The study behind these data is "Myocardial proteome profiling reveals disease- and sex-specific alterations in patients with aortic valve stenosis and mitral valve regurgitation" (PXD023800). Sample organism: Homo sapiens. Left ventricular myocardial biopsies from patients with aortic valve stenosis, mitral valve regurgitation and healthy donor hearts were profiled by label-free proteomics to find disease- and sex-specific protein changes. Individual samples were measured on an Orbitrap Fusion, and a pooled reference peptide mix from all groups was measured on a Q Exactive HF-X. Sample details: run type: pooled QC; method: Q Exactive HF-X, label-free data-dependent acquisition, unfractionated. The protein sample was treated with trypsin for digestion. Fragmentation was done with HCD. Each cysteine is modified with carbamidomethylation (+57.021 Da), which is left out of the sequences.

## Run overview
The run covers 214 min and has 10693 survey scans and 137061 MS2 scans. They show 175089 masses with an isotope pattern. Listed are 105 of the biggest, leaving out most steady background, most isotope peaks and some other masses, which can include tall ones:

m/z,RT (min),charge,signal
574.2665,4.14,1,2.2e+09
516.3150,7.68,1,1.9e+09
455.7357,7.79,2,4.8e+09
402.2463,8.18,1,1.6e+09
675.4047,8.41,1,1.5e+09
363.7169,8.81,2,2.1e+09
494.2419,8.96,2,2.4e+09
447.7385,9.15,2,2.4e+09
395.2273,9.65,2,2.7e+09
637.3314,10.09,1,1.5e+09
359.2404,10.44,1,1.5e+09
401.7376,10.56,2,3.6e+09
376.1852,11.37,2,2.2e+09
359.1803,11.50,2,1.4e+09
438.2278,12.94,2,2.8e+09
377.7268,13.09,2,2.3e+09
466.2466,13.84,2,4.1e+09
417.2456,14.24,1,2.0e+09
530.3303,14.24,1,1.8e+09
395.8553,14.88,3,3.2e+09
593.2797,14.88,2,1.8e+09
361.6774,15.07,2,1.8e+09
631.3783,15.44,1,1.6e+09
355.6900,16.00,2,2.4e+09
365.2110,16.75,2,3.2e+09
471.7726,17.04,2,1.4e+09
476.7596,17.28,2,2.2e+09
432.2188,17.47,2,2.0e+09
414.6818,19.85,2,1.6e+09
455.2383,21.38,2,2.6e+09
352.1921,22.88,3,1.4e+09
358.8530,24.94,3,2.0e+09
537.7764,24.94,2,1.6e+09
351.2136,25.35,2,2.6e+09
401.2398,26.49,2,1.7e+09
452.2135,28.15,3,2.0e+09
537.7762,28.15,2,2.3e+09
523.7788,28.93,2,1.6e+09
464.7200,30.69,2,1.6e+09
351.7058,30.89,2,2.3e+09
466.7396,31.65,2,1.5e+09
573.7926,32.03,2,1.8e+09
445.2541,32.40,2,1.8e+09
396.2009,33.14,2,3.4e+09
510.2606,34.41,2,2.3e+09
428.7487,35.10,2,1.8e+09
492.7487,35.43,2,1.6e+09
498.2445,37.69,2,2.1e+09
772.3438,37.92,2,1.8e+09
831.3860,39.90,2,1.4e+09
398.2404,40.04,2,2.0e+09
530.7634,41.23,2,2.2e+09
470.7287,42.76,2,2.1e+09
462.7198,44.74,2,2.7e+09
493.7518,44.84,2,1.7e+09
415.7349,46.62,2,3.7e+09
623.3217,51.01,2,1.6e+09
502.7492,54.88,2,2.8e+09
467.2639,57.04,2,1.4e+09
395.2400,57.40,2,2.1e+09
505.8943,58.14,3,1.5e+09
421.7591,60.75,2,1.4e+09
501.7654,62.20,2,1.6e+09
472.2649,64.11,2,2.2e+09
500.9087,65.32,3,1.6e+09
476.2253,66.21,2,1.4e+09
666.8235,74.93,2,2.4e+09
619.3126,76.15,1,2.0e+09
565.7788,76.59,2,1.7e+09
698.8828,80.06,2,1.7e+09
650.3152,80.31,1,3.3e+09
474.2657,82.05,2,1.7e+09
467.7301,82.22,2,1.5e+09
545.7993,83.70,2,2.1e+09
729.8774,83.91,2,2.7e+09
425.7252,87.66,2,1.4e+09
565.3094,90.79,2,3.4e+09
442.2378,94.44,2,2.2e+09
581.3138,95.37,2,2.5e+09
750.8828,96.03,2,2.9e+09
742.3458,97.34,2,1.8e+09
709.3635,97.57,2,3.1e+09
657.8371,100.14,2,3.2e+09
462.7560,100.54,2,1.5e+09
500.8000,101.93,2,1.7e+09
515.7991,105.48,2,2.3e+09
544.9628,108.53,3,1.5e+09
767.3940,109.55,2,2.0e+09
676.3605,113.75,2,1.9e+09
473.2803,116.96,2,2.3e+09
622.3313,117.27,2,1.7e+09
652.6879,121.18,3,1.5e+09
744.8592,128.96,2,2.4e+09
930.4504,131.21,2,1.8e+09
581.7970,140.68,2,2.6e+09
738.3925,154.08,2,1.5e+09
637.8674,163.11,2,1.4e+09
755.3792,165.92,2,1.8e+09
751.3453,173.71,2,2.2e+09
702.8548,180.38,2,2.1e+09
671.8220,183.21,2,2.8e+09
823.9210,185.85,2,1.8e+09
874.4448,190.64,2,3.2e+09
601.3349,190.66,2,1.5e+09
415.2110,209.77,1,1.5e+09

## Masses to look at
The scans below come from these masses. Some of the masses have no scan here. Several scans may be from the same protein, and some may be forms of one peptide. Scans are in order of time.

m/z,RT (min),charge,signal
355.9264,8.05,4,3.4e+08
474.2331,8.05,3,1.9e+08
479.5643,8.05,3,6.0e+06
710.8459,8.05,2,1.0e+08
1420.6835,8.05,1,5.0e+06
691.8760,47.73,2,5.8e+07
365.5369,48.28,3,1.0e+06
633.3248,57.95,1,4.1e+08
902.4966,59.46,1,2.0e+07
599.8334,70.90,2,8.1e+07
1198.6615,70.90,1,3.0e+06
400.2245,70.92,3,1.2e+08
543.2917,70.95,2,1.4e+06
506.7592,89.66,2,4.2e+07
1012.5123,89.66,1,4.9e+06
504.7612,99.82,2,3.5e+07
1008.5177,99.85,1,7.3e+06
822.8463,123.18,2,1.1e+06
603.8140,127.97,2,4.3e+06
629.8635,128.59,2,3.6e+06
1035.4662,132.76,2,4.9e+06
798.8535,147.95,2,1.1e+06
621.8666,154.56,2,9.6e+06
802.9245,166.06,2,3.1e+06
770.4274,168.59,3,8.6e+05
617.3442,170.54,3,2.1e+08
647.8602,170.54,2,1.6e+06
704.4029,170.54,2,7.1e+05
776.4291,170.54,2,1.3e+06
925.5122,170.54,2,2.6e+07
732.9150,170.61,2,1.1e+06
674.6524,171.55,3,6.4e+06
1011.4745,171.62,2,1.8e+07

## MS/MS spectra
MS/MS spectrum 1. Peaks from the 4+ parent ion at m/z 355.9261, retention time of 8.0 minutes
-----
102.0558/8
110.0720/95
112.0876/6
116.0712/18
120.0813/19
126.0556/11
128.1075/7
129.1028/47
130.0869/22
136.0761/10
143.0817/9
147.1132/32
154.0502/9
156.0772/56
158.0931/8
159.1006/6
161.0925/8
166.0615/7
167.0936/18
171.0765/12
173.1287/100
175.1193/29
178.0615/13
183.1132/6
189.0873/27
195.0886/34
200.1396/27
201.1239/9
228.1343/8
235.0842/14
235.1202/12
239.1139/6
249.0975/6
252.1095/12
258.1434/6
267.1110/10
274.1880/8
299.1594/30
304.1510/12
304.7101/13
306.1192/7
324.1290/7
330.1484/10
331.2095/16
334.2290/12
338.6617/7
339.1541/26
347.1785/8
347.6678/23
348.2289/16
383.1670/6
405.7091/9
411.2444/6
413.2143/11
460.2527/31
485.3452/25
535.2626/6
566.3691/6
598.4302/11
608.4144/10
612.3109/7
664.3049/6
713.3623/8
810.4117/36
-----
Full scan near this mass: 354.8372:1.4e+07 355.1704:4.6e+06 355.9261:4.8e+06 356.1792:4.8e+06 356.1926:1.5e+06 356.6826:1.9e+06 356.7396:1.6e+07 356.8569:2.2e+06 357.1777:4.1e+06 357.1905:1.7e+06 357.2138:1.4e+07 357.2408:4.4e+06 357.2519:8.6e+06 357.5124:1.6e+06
Explained peaks:
* 173.1287 = a2
* 110.0720 = H immonium
* 129.1028 = y1-H2O
* 810.4117 = y7
* 147.1132 = y1
* 130.0869 = y1-NH3
* 413.2143 = y3
* 201.1239 = b2
* 405.7091 = y7^2
* 713.3623 = y6
* 102.0558 = E immonium
* 306.1192 = internal EGH-H2O
* 324.1290 = internal EGH
* 612.3109 = y5
* 258.1434 = y2-H2O
* 183.1132 = b2-H2O
* 535.2626 = internal PTAQH
* 664.3049 = internal PTAQHE
Candidate: SLSEGHPTAQHEK 99%

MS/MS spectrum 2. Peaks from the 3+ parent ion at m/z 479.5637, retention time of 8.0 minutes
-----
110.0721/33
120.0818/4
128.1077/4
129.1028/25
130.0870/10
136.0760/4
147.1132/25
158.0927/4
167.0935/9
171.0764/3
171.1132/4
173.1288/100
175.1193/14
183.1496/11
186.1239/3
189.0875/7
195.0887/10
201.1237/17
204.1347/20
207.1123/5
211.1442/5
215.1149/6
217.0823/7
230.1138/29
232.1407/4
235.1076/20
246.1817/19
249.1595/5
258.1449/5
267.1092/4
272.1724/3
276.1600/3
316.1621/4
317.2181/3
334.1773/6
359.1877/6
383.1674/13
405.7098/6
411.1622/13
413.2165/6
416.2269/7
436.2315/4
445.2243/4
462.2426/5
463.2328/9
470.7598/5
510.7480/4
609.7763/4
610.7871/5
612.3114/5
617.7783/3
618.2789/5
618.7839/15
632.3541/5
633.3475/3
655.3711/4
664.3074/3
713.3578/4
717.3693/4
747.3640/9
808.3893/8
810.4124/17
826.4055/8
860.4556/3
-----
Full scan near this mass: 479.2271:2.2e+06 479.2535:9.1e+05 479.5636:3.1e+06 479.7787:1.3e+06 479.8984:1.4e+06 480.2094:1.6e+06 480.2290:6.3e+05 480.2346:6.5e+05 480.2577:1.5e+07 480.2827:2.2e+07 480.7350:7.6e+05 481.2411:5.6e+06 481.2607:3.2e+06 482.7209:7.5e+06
Explained peaks:
* 173.1288 = a2
* 110.0721 = H immonium
* 129.1028 = y1-H2O
* 147.1132 = y1
* 810.4124 = y7
* 201.1237 = b2
* 618.7839 = y11^2
* 130.0870 = y1-NH3
* 217.0823 = internal SE
* 189.0875 = internal SE-CO
* 405.7098 = y7^2
* 413.2165 = y3
* 258.1449 = y2-H2O
* 207.1123 = y3^2
* 612.3114 = y5
* 609.7763 = y11-H2O^2
* 267.1092 = internal HE
* 510.7480 = y9^2
* 713.3578 = y6
* 664.3074 = internal PTAQHE
Candidate: SLSEGH[Oxidation]PTAQHEK 45%; else SLSEGHP[Oxidation]TAQHEK 25%
The site of the modification is ambiguous.

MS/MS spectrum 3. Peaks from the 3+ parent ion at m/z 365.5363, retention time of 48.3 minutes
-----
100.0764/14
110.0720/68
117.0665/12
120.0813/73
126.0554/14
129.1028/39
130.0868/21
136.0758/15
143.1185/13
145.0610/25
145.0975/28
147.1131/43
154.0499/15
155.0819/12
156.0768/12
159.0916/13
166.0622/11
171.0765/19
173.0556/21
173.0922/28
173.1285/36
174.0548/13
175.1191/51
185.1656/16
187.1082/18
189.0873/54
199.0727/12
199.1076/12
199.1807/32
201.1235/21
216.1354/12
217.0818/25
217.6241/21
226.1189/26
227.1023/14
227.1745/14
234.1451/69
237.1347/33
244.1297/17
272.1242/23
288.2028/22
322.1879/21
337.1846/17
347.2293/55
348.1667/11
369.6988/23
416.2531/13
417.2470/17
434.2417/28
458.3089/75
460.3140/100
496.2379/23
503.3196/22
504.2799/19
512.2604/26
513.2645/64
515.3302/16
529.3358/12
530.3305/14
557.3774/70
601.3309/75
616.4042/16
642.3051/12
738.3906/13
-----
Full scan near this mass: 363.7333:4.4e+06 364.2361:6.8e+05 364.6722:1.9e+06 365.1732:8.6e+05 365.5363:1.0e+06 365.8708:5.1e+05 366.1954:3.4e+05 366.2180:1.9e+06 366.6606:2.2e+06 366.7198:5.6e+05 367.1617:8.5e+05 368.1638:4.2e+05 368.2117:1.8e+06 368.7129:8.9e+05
Explained peaks:
* 601.3309 = y5
* 110.0720 = H immonium
* 175.1191 = y1
* 145.0610 = b2
* 369.6988 = y6^2
* 504.2799 = y4
* 244.1297 = y4-NH3^2
* 738.3906 = y6
* 117.0665 = a2
Candidate: SGLVHPELSR 98%

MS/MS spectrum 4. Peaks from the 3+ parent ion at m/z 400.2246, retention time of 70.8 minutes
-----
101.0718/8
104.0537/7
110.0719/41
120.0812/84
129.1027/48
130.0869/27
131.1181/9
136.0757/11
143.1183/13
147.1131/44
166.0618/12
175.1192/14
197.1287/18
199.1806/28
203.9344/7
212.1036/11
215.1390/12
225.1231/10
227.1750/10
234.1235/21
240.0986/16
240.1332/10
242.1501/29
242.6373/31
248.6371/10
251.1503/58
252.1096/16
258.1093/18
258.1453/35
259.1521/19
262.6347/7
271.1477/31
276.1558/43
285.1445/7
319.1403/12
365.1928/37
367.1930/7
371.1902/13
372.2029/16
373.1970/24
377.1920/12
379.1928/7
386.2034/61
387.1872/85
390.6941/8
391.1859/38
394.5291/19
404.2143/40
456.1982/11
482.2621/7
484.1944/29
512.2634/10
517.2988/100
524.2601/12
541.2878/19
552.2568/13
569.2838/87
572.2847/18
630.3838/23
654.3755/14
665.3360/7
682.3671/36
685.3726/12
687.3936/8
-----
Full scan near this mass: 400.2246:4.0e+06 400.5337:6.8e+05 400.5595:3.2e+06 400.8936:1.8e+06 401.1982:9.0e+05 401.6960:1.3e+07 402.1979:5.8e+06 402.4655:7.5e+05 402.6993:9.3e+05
Explained peaks:
* 517.2988 = y4
* 569.2838 = b5
* 387.1872 = y3-NH3
* 120.0812 = F immonium
* 386.2034 = y3-H2O
* 251.1503 = b2
* 129.1027 = y1-H2O
* 147.1131 = y1
* 276.1558 = y2
* 110.0719 = H immonium
* 404.2143 = y3
* 365.1928 = b3
* 682.3671 = b6
* 258.1453 = y2-H2O
* 242.1501 = internal IQ
* 199.1806 = internal LI-CO
* 130.0869 = y1-NH3
* 630.3838 = y5
* 259.1521 = y4^2
* 541.2878 = a5
* 258.1093 = internal QE
* 240.0986 = internal QE-H2O
* 252.1096 = internal HN
* 654.3755 = a6
* 552.2568 = b5-NH3
* 371.1902 = internal IQE
* 319.1403 = internal NFG
* 456.1982 = internal HNFG
* 227.1750 = internal LI
* 512.2634 = b4
* 101.0718 = Q immonium
* 285.1445 = b5^2
* 665.3360 = b6-NH3
Candidate: IHNFGLIQEK 99%

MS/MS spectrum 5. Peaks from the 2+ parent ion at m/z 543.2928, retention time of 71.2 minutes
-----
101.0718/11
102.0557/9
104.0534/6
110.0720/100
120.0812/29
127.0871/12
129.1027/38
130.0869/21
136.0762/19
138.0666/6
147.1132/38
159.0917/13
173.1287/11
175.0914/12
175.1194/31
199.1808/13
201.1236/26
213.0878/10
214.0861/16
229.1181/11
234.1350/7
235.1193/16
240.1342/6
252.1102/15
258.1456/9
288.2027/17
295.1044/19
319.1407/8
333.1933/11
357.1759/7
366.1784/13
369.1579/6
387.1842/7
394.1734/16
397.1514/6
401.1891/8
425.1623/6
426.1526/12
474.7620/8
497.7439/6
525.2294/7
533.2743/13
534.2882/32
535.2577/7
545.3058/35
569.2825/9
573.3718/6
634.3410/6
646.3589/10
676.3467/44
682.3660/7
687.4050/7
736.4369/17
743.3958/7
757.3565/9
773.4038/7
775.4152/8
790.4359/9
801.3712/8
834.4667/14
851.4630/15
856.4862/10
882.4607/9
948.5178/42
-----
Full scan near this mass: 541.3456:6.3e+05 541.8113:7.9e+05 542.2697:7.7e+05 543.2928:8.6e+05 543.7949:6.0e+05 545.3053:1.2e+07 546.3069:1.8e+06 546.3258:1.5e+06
Against scan 4, this peptide measures about 113.08 Da lighter. The two peak together, so the shorter may have broken off the longer in the ion source. The peaks in common include that scan's y1. Shifted by that mass: that scan's b3 to 252.1102 (b2 here), b6 to 569.2825 (b5 here).
Explained peaks:
* 110.0720 = H immonium
* 948.5178 = y8
* 147.1132 = y1
* 129.1027 = y1-H2O
* 534.2882 = parent-H2O^2
* 120.0812 = F immonium
* 130.0869 = y1-NH3
* 252.1102 = b2
* 834.4667 = y7
* 101.0718 = Q immonium
* 569.2825 = b5
* 102.0557 = E immonium
* 258.1456 = y2-H2O
* 474.7620 = y8^2
* 319.1407 = internal NFG
* 387.1842 = y3-NH3
* 682.3660 = b6
* 687.4050 = y6
Candidate: HNFGLIQEK 99%

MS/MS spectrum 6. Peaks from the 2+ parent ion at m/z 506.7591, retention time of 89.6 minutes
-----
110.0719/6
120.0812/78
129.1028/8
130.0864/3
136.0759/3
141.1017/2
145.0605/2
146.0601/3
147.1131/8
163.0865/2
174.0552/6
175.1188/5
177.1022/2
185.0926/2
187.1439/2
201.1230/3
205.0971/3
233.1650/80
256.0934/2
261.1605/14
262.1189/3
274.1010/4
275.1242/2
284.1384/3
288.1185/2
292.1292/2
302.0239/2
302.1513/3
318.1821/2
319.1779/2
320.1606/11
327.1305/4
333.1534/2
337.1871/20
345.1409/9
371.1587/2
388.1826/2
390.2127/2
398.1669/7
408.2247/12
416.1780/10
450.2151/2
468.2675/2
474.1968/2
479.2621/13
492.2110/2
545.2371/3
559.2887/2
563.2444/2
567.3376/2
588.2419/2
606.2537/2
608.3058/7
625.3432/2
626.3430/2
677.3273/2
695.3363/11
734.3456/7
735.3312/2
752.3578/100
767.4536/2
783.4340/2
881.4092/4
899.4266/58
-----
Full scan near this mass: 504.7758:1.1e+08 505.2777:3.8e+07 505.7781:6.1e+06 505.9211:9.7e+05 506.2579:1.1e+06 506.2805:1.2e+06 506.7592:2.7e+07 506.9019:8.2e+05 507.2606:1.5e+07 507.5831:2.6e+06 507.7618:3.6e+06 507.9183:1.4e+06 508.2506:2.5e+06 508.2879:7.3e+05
Explained peaks:
* 752.3578 = y7
* 233.1650 = a2
* 120.0812 = F immonium
* 899.4266 = y8
* 337.1871 = y2
* 261.1605 = b2
* 479.2621 = y4
* 408.2247 = y3
* 695.3363 = y6
* 320.1606 = y2-NH3
* 345.1409 = internal GSEA
* 129.1028 = y1-H2O
* 147.1131 = y1
* 734.3456 = y7-H2O
* 608.3058 = y5
* 881.4092 = y8-H2O
* 205.0971 = internal FG
* 130.0864 = y1-NH3
* 262.1189 = internal AW[Trp->Kynurenin]
* 318.1821 = b3
* 288.1185 = internal SEA
* 145.0605 = internal GS
* 450.2151 = y8^2
* 333.1534 = internal AAW[Trp->Kynurenin]
* 177.1022 = internal FG-CO
* 319.1779 = y2-H2O
* 735.3312 = y7-NH3
* 390.2127 = y3-H2O
* 677.3273 = y6-H2O
* 292.1292 = internal FGS
Candidate: IFGSEAAW[Trp->Kynurenin]K 90%

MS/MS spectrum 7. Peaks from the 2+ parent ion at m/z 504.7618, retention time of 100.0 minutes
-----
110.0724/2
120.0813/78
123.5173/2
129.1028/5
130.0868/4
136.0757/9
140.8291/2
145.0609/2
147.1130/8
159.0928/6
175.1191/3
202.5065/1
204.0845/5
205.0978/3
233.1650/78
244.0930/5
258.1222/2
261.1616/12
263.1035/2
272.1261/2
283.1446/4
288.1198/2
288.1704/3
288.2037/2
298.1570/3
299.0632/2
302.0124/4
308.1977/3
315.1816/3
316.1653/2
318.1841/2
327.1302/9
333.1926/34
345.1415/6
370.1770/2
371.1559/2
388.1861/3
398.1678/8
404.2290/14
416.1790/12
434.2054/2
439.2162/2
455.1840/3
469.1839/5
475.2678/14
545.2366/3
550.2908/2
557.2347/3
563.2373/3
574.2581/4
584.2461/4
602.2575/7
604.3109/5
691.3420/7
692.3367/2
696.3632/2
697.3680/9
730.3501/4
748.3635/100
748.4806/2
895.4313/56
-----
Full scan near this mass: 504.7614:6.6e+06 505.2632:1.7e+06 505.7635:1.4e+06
Against scan 6, this peptide measures about 3.99 Da lighter. The peaks in common include that scan's b2, b3 and y1. Shifted by that mass: that scan's y2 to 333.1926, y3 to 404.2290, y4 to 475.2678, y5 to 604.3109, y6 to 691.3420.
Explained peaks:
* 748.3635 = y7
* 120.0813 = F immonium
* 233.1650 = a2
* 895.4313 = y8
* 333.1926 = y2
* 404.2290 = y3
* 475.2678 = y4
* 261.1616 = b2
* 147.1130 = y1
* 691.3420 = y6
* 345.1415 = internal GSEA
* 159.0928 = W immonium
* 129.1028 = y1-H2O
* 604.3109 = y5
* 130.0868 = y1-NH3
* 730.3501 = y7-H2O
* 205.0978 = internal FG
* 315.1816 = y2-H2O
* 439.2162 = y8-H2O^2
* 145.0609 = internal GS
* 288.1198 = internal SEA
* 318.1841 = b3
* 316.1653 = y2-NH3
* 272.1261 = internal EAA
* 258.1222 = internal AW
Candidate: IFGSEAAWK 99%

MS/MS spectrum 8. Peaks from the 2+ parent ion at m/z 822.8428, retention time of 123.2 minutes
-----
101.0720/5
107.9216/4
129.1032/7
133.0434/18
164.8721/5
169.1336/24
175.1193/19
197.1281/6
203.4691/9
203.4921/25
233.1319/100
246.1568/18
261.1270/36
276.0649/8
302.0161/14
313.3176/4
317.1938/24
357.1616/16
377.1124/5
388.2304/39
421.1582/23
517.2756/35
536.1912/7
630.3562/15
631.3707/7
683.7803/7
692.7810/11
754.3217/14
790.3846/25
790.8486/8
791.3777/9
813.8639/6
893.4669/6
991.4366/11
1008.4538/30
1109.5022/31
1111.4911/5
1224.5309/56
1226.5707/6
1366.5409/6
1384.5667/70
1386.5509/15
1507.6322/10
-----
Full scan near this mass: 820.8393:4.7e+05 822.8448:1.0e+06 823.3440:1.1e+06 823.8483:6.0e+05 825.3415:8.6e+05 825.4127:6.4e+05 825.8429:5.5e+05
Explained peaks:
* 233.1319 = a2
* 1384.5667 = y11
* 1224.5309 = y10
* 388.2304 = y4
* 261.1270 = b2
* 517.2756 = y5
* 1109.5022 = y9
* 1008.4538 = y8
* 790.3846 = y7
* 317.1938 = y3
* 421.1582 = b3
* 175.1193 = y1
* 133.0434 = C(cam) immonium
* 246.1568 = y2
* 357.1616 = b3-CH4SO
* 630.3562 = y6
* 991.4366 = y8-NH3
* 692.7810 = y11^2
* 790.8486 = parent-CH4SO^2
* 276.0649 = internal CD
* 683.7803 = y11-H2O^2
* 536.1912 = b4
* 1366.5409 = y11-H2O
* 197.1281 = b2-CH4SO
* 377.1124 = internal CDT
Candidate: M[Oxidation]LCDTW[Dioxidation]CIEAAAR 90%

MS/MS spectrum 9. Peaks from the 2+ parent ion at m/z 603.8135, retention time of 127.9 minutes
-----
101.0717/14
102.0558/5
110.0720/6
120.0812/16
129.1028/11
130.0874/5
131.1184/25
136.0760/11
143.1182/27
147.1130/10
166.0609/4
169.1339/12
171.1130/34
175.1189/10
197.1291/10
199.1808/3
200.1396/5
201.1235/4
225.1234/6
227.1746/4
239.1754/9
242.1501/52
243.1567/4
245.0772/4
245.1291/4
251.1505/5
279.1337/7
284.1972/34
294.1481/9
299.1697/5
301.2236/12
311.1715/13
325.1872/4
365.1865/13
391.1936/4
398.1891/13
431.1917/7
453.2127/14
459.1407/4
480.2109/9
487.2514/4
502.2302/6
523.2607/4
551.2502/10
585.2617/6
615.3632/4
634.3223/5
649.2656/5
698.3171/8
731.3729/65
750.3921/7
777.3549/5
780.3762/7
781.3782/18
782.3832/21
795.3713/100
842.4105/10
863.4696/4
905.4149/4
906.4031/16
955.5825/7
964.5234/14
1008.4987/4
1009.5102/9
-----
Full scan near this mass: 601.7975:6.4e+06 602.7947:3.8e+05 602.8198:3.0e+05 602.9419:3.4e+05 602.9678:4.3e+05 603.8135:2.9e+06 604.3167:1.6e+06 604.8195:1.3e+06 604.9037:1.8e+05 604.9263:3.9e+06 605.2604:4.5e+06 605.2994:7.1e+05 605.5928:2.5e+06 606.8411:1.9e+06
Explained peaks:
* 795.3713 = y7
* 731.3729 = y7-CH4SO
* 242.1501 = internal LQ
* 171.1130 = b2
* 284.1972 = b3
* 143.1182 = a2
* 120.0812 = F immonium
* 906.4031 = y8-NH3
* 453.2127 = y8-H2O^2
* 101.0717 = Q immonium
* 365.1865 = y3
* 398.1891 = y7^2
* 129.1028 = y1-H2O
* 551.2502 = y5
* 147.1130 = y1
* 480.2109 = y4
* 294.1481 = y2
* 698.3171 = y6
* 431.1917 = internal PFAD
* 502.2302 = internal PFADA
* 777.3549 = y7-H2O
* 634.3223 = y6-CH4SO
* 130.0874 = y1-NH3
* 649.2656 = internal PFADAM[Oxidation]
* 487.2514 = y5-CH4SO
* 227.1746 = internal LL
* 905.4149 = y8-H2O
* 245.1291 = internal PF
* 199.1808 = internal LL-CO
Candidate: GLLQPFADAM[Oxidation]K 99%

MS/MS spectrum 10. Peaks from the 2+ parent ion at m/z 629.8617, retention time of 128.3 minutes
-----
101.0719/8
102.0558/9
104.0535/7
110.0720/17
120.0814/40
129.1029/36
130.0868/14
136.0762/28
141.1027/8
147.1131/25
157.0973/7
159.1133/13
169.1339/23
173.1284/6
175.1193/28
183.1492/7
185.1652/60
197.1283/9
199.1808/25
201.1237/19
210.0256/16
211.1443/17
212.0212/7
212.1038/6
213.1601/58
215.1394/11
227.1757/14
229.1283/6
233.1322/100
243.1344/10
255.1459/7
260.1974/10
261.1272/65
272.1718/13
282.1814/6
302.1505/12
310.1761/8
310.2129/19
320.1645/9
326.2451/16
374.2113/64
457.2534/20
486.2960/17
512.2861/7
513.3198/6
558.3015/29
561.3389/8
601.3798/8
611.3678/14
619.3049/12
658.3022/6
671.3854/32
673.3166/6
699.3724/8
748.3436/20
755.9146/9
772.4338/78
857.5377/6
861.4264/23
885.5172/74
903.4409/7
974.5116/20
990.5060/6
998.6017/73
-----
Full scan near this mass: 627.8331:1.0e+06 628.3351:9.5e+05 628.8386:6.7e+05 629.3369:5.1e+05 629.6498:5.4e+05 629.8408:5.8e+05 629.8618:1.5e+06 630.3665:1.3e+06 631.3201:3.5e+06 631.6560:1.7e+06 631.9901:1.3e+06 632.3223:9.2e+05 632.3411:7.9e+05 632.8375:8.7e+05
Explained peaks:
* 233.1322 = a2
* 772.4338 = y7
* 885.5172 = y8
* 998.6017 = y9
* 261.1272 = b2
* 374.2113 = b3
* 671.3854 = y6
* 558.3015 = y5
* 175.1193 = y1
* 199.1808 = internal IL-CO
* 457.2534 = y4
* 310.2129 = b3-CH4SO
* 227.1757 = internal IL
* 272.1718 = y2
* 215.1394 = internal LT
* 197.1283 = b2-CH4SO
* 101.0719 = Q immonium
* 255.1459 = y2-NH3
* 104.0535 = M immonium
Candidate: M[Oxidation]ILLTLTGQPR 99%

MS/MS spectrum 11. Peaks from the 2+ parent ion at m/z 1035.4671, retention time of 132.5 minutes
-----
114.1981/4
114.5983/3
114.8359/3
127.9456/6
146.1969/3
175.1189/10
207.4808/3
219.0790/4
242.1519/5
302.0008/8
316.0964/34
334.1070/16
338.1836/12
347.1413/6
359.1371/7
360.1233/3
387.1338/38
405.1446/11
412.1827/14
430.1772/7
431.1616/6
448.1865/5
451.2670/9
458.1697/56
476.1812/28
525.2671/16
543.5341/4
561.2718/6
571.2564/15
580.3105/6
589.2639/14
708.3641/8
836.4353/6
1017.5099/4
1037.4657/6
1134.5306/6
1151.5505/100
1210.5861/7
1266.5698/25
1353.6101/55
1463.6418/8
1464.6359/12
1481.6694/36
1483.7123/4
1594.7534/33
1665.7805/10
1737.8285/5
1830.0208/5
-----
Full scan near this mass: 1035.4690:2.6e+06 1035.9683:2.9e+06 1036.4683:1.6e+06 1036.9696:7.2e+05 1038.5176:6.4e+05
Explained peaks:
* 1151.5505 = y8
* 458.1697 = b5-H2O
* 1353.6101 = y10
* 387.1338 = b4-H2O
* 1481.6694 = y11
* 316.0964 = b3-H2O
* 1594.7534 = y12
* 476.1812 = b5
* 1266.5698 = y9
* 334.1070 = b3
* 525.2671 = b6-CH4SO
* 571.2564 = b6-H2O
* 412.1827 = b5-CH4SO
* 589.2639 = b6
* 1464.6359 = y11-NH3
* 338.1836 = y2
* 405.1446 = b4
* 1665.7805 = y13
* 175.1189 = y1
* 451.2670 = y3
* 708.3641 = y5
* 580.3105 = y4
* 561.2718 = a6
* 1134.5306 = y8-NH3
* 836.4353 = y6
* 1037.4657 = y7-NH3
* 347.1413 = internal GM[Oxidation]AA
* 448.1865 = a5
* 242.1519 = internal LQ
* 219.0790 = internal M[Oxidation]A
Candidate: EGM[Oxidation]AALQSDPW[Dioxidation]QQELYR 90%

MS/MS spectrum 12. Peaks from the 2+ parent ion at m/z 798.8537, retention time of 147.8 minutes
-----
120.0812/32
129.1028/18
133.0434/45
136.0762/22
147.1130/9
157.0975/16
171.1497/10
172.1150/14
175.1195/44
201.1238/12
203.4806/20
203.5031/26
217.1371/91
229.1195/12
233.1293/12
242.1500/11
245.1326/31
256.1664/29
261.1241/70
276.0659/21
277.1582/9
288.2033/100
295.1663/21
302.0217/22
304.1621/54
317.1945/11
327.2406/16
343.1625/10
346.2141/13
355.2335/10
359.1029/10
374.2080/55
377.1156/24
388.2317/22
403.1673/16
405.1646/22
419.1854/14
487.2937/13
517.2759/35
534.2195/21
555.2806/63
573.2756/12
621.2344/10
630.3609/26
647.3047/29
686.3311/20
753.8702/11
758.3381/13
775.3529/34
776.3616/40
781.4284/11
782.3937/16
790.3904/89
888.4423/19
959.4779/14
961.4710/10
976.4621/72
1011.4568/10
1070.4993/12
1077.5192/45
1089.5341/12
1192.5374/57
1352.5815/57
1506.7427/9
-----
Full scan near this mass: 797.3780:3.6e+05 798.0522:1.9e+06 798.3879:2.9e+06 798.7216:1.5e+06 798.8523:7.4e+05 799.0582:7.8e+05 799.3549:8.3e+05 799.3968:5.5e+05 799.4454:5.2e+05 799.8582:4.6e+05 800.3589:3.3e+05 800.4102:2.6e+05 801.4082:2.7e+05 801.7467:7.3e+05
Relative to scan 8, this peptide measures about 47.98 Da lighter. The peaks in common include that scan's y1, y3, y4, y5, y6 and y7.
Explained peaks:
* 217.1371 = a2
* 790.3904 = y7
* 976.4621 = y8
* 1352.5815 = y11
* 1192.5374 = y10
* 1077.5192 = y9
* 133.0434 = C(cam) immonium
* 175.1195 = y1
* 517.2759 = y5
* 245.1326 = b2
* 630.3609 = y6
* 377.1156 = internal CDT
* 405.1646 = b3
* 388.2317 = y4
* 403.1673 = internal CIE
* 317.1945 = y3
* 359.1029 = internal CDT-H2O
* 343.1625 = internal EAAA
* 621.2344 = b5
Candidate: MLCDTWCIEAAAR 99%
Probable co-eluting peptide: VGVVQYSHEGTFEAIQLDDER (3+, m/z 798.05): b2 157.0975, b3 256.1664, y2 304.1621, b4 355.2335, y4 534.2195, y5 647.3047, y7 888.4423, y8 959.4779

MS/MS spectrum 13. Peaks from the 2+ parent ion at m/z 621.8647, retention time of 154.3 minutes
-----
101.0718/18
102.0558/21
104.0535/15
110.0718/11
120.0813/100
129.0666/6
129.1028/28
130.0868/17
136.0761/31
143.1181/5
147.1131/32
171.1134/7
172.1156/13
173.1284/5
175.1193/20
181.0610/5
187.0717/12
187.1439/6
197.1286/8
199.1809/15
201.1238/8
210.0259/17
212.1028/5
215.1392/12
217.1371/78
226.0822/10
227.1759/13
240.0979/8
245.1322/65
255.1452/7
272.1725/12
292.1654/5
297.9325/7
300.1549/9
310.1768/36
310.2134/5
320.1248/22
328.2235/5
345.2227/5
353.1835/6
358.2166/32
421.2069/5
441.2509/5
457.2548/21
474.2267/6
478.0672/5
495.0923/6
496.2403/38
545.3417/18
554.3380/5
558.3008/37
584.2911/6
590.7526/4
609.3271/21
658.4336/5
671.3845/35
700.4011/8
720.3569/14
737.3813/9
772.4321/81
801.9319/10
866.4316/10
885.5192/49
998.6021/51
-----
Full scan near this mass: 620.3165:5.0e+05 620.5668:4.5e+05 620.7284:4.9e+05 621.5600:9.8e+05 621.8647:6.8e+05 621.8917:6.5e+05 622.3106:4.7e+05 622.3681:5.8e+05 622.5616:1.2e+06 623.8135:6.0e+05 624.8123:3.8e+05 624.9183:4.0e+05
Against scan 10, this peptide measures about 15.99 Da lighter. Recurring here: scan 10's y1, y2, y4, y5, y6, y7, y8 and y9. Shifted by that mass: that scan's b2 to 245.1322, b3 to 358.2166.
Explained peaks:
* 772.4321 = y7
* 217.1371 = a2
* 245.1322 = b2
* 998.6021 = y9
* 885.5192 = y8
* 558.3008 = y5
* 671.3845 = y6
* 358.2166 = b3
* 457.2548 = y4
* 175.1193 = y1
* 101.0718 = Q immonium
* 104.0535 = M immonium
* 199.1809 = internal IL-CO
* 227.1759 = internal IL
* 272.1725 = y2
* 215.1392 = internal LT
* 197.1286 = internal LT-H2O
* 255.1452 = y2-NH3
* 187.1439 = internal LT-CO
* 554.3380 = b5-H2O
* 310.2134 = internal LLT-H2O
* 328.2235 = internal LLT
Candidate: MILLTLTGQPR 99%

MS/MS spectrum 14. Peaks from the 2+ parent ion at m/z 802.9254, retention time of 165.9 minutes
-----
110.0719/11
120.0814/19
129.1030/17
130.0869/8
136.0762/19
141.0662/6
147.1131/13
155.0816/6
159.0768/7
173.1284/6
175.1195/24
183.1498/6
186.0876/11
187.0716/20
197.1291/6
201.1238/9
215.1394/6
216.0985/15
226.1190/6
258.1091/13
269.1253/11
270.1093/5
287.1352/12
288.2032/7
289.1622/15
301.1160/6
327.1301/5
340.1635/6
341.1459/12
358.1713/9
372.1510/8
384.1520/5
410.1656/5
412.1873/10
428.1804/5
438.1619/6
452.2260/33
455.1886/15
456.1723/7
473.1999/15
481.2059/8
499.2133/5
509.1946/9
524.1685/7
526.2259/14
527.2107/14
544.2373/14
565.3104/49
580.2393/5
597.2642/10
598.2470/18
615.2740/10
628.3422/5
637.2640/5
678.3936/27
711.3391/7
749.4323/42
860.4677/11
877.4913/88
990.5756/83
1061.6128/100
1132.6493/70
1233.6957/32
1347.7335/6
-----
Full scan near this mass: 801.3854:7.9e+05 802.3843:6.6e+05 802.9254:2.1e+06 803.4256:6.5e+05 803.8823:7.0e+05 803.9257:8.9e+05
Explained peaks:
* 1061.6128 = y9
* 877.4913 = y7
* 990.5756 = y8
* 1132.6493 = y10
* 565.3104 = y4
* 749.4323 = y6
* 452.2260 = y3
* 1233.6957 = y11
* 678.3936 = y5
* 175.1195 = y1
* 187.0716 = b2
* 136.0762 = Y immonium
* 598.2470 = b7-NH3
* 289.1622 = y2
* 473.1999 = b5
* 216.0985 = internal NT
* 455.1886 = b5-H2O
* 526.2259 = b6-H2O
* 544.2373 = b6
* 527.2107 = b6-NH3
* 258.1091 = b3
* 287.1352 = internal ANT
* 186.0876 = internal AN
* 269.1253 = internal ANT-H2O
* 860.4677 = y7-NH3
* 597.2642 = b7-H2O
* 615.2740 = b7
* 358.1713 = internal ANTA
* 372.1510 = b4
* 711.3391 = b8-NH3
* 456.1723 = b5-NH3
* 159.0768 = a2
* 301.1160 = internal DAN
* 1347.7335 = y12
Candidate: ADANTAAIQAILYNR 99%

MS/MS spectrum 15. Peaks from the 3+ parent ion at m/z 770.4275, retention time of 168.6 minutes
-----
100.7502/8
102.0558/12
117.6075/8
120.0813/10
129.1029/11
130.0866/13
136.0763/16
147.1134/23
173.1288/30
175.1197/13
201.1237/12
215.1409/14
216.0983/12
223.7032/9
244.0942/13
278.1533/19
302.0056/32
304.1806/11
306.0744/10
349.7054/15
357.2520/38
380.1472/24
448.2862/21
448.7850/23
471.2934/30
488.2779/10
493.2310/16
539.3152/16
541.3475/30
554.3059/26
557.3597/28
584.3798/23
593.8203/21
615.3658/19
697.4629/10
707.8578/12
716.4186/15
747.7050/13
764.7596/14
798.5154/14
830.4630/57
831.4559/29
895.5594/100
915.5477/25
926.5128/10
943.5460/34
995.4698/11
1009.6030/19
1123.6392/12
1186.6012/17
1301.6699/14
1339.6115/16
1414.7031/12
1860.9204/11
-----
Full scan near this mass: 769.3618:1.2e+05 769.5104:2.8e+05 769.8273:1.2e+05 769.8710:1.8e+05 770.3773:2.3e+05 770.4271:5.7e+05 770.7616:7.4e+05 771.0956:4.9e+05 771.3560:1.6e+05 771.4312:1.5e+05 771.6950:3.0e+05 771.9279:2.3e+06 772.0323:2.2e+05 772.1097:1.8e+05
Explained peaks:
* 895.5594 = y8
* 830.4630 = b7
* 357.2520 = y3
* 943.5460 = b8
* 471.2934 = y4
* 915.5477 = a8
* 584.3798 = y5
* 147.1134 = y1
* 448.7850 = y8^2 13C
* 448.2862 = y8^2
* 593.8203 = b10^2
* 615.3658 = b5
* 1009.6030 = y9
* 1186.6012 = b10
* 349.7054 = b6-H2O^2
* 716.4186 = b6
* 764.7596 = parent-NH3^3
* 215.1409 = internal TL
* 798.5154 = y7
* 130.0866 = y1-NH3
* 244.0942 = internal NE
* 216.0983 = internal TN
* 1414.7031 = b12
* 1123.6392 = y10
* 102.0558 = E immonium
* 707.8578 = b12^2
* 129.1029 = y1-H2O
* 304.1806 = b2
* 697.4629 = y6
* 926.5128 = b8-NH3
* 120.0813 = F immonium
Candidate: RFPTLTNINENNPTLLNPIK 99%

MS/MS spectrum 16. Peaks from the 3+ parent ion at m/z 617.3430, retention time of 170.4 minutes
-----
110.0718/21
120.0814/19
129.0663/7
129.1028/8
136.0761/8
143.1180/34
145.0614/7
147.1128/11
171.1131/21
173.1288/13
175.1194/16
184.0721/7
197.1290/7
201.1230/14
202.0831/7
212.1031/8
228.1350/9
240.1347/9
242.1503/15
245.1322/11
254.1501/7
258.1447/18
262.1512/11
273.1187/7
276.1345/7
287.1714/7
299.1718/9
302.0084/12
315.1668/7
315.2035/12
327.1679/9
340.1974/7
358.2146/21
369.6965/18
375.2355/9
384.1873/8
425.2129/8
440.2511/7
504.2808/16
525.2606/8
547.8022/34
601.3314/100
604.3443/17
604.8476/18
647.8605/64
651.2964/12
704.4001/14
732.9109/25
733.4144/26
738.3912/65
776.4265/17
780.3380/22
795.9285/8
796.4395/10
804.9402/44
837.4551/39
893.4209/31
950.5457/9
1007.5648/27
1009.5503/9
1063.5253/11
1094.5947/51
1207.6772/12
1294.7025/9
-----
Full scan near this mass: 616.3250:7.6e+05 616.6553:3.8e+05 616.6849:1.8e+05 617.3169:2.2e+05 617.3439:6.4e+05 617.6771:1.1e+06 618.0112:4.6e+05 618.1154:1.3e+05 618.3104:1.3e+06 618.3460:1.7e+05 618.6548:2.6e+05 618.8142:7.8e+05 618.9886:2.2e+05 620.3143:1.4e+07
Compared with scan 3, this peptide measures about 755.42 Da heavier. The peaks in common include scan 3's y1, y4, y5, y6 and y6^2.
Explained peaks:
* 601.3314 = y5
* 738.3912 = y6
* 647.8605 = y12^2
* 1094.5947 = y10
* 804.9402 = y16^2
* 837.4551 = y7
* 547.8022 = y10^2
* 143.1180 = internal GL-CO
* 1007.5648 = y9
* 733.4144 = y14^2 13C
* 732.9109 = y14^2
* 110.0718 = H immonium
* 171.1131 = internal GL
* 258.1447 = internal LGS
* 369.6965 = y6^2
* 604.8476 = y11^2 13C
* 604.3443 = y11^2
* 776.4265 = y15^2
* 504.2808 = y4
* 175.1194 = y1
* 242.1503 = b3
* 201.1230 = internal LS
* 704.4001 = y13^2
* 173.1288 = internal LS-CO
* 1207.6772 = y11
* 262.1512 = y2
* 375.2355 = y3
* 1294.7025 = y12
* 299.1718 = b4
* 240.1347 = internal LGS-H2O
* 228.1350 = internal GLG
* 950.5457 = y8
* 795.9285 = y16-H2O^2
* 425.2129 = b6-H2O
* 184.0721 = internal GSG-H2O
* 315.1668 = internal GLGS
* 202.0831 = internal GSG
* 129.0663 = b2
* 145.0614 = internal GS
Candidate: AGLGSGLSLSGLVHPELSR 99%
Probable co-eluting peptide: ATGIIEMVMDR (2+, m/z 618.31): y5 651.2964, y6 780.3380, y7 893.4209, y9 1063.5253

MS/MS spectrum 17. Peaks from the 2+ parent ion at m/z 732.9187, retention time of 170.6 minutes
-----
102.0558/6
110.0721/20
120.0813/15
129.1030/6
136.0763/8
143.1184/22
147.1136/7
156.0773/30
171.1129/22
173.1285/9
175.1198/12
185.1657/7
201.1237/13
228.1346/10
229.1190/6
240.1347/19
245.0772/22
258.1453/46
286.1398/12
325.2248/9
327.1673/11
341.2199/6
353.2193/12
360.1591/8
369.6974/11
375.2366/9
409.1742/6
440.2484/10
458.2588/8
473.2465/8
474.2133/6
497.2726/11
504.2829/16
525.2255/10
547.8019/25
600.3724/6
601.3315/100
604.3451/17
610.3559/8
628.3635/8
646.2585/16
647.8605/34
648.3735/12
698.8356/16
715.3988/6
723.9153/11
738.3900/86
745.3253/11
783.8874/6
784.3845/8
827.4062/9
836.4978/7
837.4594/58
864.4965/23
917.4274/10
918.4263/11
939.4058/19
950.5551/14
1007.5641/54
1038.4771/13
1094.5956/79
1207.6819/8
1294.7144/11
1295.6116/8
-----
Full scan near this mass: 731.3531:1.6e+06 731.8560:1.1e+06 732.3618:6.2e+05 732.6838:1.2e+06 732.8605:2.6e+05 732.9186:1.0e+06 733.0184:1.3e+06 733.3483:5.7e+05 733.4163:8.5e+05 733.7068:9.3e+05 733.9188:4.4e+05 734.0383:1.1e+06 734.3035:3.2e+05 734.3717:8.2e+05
Compared with scan 3, this peptide measures about 370.24 Da heavier. Shared peaks include that scan's y1, y4, y5 and y6.
Explained peaks:
* 601.3315 = y5
* 738.3900 = y6
* 1094.5956 = y10
* 837.4594 = y7
* 1007.5641 = y9
* 258.1453 = b3
* 647.8605 = y12^2
* 547.8019 = y10^2
* 864.4965 = b9
* 171.1129 = b2
* 143.1184 = a2
* 110.0721 = H immonium
* 240.1347 = b3-H2O
* 604.3451 = y11^2
* 504.2829 = y4
* 201.1237 = internal LS
* 353.2193 = b4-H2O
* 175.1198 = y1
* 497.2726 = b6-H2O
* 1294.7144 = y12
* 723.9153 = parent-H2O^2
* 440.2484 = b5-H2O
* 375.2366 = y3
* 173.1285 = internal LS-CO
* 1207.6819 = y11
* 458.2588 = b5
* 628.3635 = b7
* 610.3559 = b7-H2O
* 836.4978 = a9
* 600.3724 = a7
* 102.0558 = E immonium
Candidate: GLSLSGLVHPELSR 90%

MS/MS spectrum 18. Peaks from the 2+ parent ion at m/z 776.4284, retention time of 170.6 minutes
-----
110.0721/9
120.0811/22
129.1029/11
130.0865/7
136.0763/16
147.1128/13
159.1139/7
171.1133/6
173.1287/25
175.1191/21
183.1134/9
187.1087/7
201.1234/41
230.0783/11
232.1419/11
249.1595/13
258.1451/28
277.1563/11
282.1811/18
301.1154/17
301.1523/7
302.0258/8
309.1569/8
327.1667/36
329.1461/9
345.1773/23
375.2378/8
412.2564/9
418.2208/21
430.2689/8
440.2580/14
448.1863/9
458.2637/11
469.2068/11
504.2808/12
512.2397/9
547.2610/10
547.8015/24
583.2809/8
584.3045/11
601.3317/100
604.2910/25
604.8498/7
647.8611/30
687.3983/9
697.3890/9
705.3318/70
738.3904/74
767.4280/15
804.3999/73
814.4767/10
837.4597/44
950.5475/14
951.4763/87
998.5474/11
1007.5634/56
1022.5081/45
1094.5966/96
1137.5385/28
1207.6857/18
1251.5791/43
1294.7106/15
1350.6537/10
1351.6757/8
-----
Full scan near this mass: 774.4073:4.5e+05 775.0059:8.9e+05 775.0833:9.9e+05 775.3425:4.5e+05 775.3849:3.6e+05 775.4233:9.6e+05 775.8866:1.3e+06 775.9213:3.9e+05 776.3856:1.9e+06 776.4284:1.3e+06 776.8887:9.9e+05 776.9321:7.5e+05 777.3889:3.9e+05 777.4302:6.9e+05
Against scan 17, the neutral mass is about 87.02 Da heavier. Shared peaks include scan 17's y6, y7, y9, y10, y10^2, y11, y12 and y12^2.
Explained peaks:
* 601.3317 = y5
* 1094.5966 = y10
* 738.3904 = y6
* 1007.5634 = y9
* 837.4597 = y7
* 201.1234 = internal LS
* 327.1667 = b4-H2O
* 647.8611 = y12^2
* 258.1451 = b3
* 173.1287 = internal LS-CO
* 547.8015 = y10^2
* 345.1773 = b4
* 175.1191 = y1
* 1207.6857 = y11
* 767.4280 = parent-H2O^2
* 1294.7106 = y12
* 950.5475 = y8
* 504.2808 = y4
* 458.2637 = b5
* 584.3045 = b7-H2O
* 814.4767 = b9
* 183.1134 = internal LS-H2O
* 110.0721 = H immonium
* 697.3890 = b8-H2O
* 430.2689 = a5
* 375.2378 = y3
* 171.1133 = internal GL
Candidate: SGLSLSGLVHPELSR 99%

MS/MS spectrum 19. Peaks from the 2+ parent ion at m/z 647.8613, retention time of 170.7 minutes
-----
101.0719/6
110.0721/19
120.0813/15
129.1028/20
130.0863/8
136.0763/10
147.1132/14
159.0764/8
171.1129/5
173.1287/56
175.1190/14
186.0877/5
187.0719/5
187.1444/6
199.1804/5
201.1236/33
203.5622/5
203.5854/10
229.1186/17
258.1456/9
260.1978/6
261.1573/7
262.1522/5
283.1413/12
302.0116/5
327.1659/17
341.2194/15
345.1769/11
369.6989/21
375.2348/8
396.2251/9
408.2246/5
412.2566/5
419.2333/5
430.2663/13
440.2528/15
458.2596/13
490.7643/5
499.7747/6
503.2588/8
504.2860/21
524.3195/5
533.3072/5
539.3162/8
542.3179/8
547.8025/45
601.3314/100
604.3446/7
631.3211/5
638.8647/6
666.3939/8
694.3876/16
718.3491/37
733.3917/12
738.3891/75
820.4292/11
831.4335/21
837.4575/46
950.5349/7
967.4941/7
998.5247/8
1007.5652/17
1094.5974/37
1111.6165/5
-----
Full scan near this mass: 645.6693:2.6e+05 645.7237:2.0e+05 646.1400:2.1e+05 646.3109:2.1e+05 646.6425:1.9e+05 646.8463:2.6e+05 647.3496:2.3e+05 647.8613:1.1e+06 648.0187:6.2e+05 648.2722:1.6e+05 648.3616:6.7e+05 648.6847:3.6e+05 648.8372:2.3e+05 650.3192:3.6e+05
Against scan 17, the neutral mass is about 170.11 Da lighter. The peaks in common include that scan's y3, y5, y6, y7, y9, y10, y10^2 and y11^2. Shifted by that mass: scan 17's b7 to 458.2596 (b5 here), b9 to 694.3876 (b7 here).
Explained peaks:
* 601.3314 = y5
* 738.3891 = y6
* 173.1287 = a2
* 837.4575 = y7
* 547.8025 = y10^2
* 1094.5974 = y10
* 201.1236 = b2
* 369.6989 = y6^2
* 110.0721 = H immonium
* 1007.5652 = y9
* 327.1659 = b4-H2O
* 694.3876 = b7
* 440.2528 = b5-H2O
* 175.1190 = y1
* 458.2596 = b5
* 430.2663 = a5
* 345.1769 = b4
* 820.4292 = y7-NH3
* 396.2251 = b8^2
* 258.1456 = internal LSG
* 666.3939 = a7
* 539.3162 = b6-H2O
* 375.2348 = y3
* 604.3446 = y11^2
* 950.5349 = y8
* 419.2333 = y7^2
* 171.1129 = internal GL
* 262.1522 = y2
Candidate: SLSGLVHPELSR 99%

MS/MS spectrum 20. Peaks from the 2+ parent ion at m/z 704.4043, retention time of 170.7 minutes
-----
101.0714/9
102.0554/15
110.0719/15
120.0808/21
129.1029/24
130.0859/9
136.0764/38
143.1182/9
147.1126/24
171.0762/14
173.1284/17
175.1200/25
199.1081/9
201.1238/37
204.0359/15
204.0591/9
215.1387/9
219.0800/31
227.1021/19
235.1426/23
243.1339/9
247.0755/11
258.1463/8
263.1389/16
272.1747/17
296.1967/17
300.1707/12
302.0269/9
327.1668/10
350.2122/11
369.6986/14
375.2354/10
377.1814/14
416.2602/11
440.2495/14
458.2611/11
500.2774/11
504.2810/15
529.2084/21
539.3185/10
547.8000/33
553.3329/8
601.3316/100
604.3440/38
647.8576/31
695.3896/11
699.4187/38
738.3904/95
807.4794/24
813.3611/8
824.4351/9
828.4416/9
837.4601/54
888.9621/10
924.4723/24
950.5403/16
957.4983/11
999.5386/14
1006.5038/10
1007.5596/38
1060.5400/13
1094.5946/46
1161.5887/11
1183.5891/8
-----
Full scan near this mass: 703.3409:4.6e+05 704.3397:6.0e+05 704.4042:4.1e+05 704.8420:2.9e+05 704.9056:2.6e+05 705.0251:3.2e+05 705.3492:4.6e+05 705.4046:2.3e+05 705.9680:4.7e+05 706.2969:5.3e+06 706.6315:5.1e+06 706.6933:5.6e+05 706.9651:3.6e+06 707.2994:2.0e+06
Against scan 17, the neutral mass is about 57.03 Da lighter. The peaks in common include that scan's y5, y6, y7, y9, y10, y10^2, y11^2 and y12^2. Moved by the same mass: scan 17's b9 to 807.4794 (b8 here).
Explained peaks:
* 601.3316 = y5
* 738.3904 = y6
* 837.4601 = y7
* 1094.5946 = y10
* 604.3440 = y11^2
* 1007.5596 = y9
* 201.1238 = b2
* 547.8000 = y10^2
* 647.8576 = y12^2
* 175.1200 = y1
* 807.4794 = b8
* 227.1021 = internal PE
* 296.1967 = b3-H2O
* 173.1284 = a2
* 950.5403 = y8
* 102.0554 = E immonium
* 110.0719 = H immonium
* 504.2810 = y4
* 440.2495 = b5-H2O
* 369.6986 = y6^2
* 458.2611 = b5
* 695.3896 = parent-H2O^2
* 375.2354 = y3
* 243.1339 = internal EL
* 215.1387 = internal EL-CO
* 199.1081 = internal PE-CO
* 258.1463 = internal LSG
* 553.3329 = b6-H2O
Candidate: LSLSGLVHPELSR 99%

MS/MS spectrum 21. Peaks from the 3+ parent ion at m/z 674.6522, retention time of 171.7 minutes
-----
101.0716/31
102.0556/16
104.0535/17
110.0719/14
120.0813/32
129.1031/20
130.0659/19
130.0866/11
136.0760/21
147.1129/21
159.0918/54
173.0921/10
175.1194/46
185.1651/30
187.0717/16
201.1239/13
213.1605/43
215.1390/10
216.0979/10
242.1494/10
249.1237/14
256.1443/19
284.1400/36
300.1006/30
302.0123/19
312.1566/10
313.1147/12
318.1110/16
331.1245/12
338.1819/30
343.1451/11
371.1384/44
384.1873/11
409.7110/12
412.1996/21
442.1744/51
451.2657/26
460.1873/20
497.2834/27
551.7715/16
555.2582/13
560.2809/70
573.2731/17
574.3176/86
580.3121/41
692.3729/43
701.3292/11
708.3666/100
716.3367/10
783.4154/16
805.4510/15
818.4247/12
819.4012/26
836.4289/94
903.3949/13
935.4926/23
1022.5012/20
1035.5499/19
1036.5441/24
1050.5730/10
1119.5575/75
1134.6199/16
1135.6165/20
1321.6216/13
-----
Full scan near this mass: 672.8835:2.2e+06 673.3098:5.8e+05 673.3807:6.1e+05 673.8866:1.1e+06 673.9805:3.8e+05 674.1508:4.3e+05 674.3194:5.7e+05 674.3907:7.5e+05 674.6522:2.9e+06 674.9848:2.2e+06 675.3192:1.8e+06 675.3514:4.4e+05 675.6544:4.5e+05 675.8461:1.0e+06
Compared with scan 11, the neutral mass is about 47.98 Da lighter. Recurring here: that scan's y1, y2, y3, y4, y5 and y6.
Explained peaks:
* 708.3666 = y5
* 836.4289 = y6
* 1119.5575 = y8
* 560.2809 = y8^2
* 159.0918 = W immonium
* 442.1744 = b5-H2O
* 175.1194 = y1
* 371.1384 = b4-H2O
* 580.3121 = y4
* 284.1400 = internal PW
* 101.0716 = Q immonium
* 300.1006 = b3-H2O
* 338.1819 = y2
* 451.2657 = y3
* 819.4012 = y6-NH3
* 412.1996 = internal PWQ
* 136.0760 = Y immonium
* 460.1873 = b5
* 1022.5012 = y7
* 256.1443 = internal PW-CO
* 104.0535 = M immonium
* 573.2731 = b6
* 318.1110 = b3
* 187.0717 = b2
* 102.0556 = a1
* 551.7715 = y8-NH3^2
* 555.2582 = b6-H2O
* 903.3949 = b9
* 1321.6216 = y10
* 331.1245 = internal QSD
* 313.1147 = internal QSD-H2O
* 818.4247 = y6-H2O
* 409.7110 = y6-H2O^2
* 701.3292 = b7
* 242.1494 = internal LQ
* 216.0979 = internal QS
* 716.3367 = y11-H2O^2
Candidate: EGMAALQSDPWQQELYR 99%

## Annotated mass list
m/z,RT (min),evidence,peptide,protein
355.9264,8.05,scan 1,SLSEGHPTAQHEK,ACADVL
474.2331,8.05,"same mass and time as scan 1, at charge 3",SLSEGHPTAQHEK,ACADVL
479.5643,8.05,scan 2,SLSEGH[Oxidation]PTAQHEK (only a guess),"ACADVL, if the peptide is right"
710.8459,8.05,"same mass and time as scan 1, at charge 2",SLSEGHPTAQHEK,ACADVL
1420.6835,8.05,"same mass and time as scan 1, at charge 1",SLSEGHPTAQHEK,ACADVL
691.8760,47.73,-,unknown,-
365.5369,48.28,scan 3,SGLVHPELSR,ACADVL
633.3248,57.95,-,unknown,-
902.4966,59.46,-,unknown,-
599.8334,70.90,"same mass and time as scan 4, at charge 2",IHNFGLIQEK,ACADVL
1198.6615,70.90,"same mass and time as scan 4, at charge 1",IHNFGLIQEK,ACADVL
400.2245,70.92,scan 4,IHNFGLIQEK,ACADVL
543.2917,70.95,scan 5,HNFGLIQEK,ACADVL
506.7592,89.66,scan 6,IFGSEAAW[Trp->Kynurenin]K,ACADVL
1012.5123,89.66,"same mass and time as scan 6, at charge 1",IFGSEAAW[Trp->Kynurenin]K,ACADVL
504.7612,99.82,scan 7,IFGSEAAWK,ACADVL
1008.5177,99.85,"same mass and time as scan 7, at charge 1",IFGSEAAWK,ACADVL
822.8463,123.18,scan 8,M[Oxidation]LCDTW[Dioxidation]CIEAAAR,ACADVL
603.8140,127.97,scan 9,GLLQPFADAM[Oxidation]K,MT-ND1
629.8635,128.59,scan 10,M[Oxidation]ILLTLTGQPR,MT-ND5
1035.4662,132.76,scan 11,EGM[Oxidation]AALQSDPW[Dioxidation]QQELYR,ACADVL
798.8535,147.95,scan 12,MLCDTWCIEAAAR,ACADVL
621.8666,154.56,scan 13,MILLTLTGQPR,MT-ND5
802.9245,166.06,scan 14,ADANTAAIQAILYNR,MT-ND5
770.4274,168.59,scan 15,RFPTLTNINENNPTLLNPIK,MT-ND5
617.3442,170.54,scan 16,AGLGSGLSLSGLVHPELSR,ACADVL
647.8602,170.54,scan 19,SLSGLVHPELSR,ACADVL
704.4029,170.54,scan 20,LSLSGLVHPELSR,ACADVL
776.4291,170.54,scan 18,SGLSLSGLVHPELSR,ACADVL
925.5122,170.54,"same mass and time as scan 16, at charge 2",AGLGSGLSLSGLVHPELSR,ACADVL
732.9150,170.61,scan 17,GLSLSGLVHPELSR,ACADVL
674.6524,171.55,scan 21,EGMAALQSDPWQQELYR,ACADVL
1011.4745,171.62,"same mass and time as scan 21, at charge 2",EGMAALQSDPWQQELYR,ACADVL

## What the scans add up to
- Scans 1, 3, 4, 5, 6, 7, 8, 11, 12, 16, 17, 18, 19, 20 and 21: 12 peptides of Very long-chain specific acyl-CoA dehydrogenase, mitochondrial (ACADVL, P49748). These scans cover residues 373-382, 420-428, 513-531, 588-613 and 616-632 of its 655 residues. Scan 2 may belong here too.
- Scans 10, 13, 14 and 15: 3 peptides of NADH-ubiquinone oxidoreductase chain 5 (MT-ND5, P03915). These scans cover residues 162-176 and 426-455 of its 603 residues.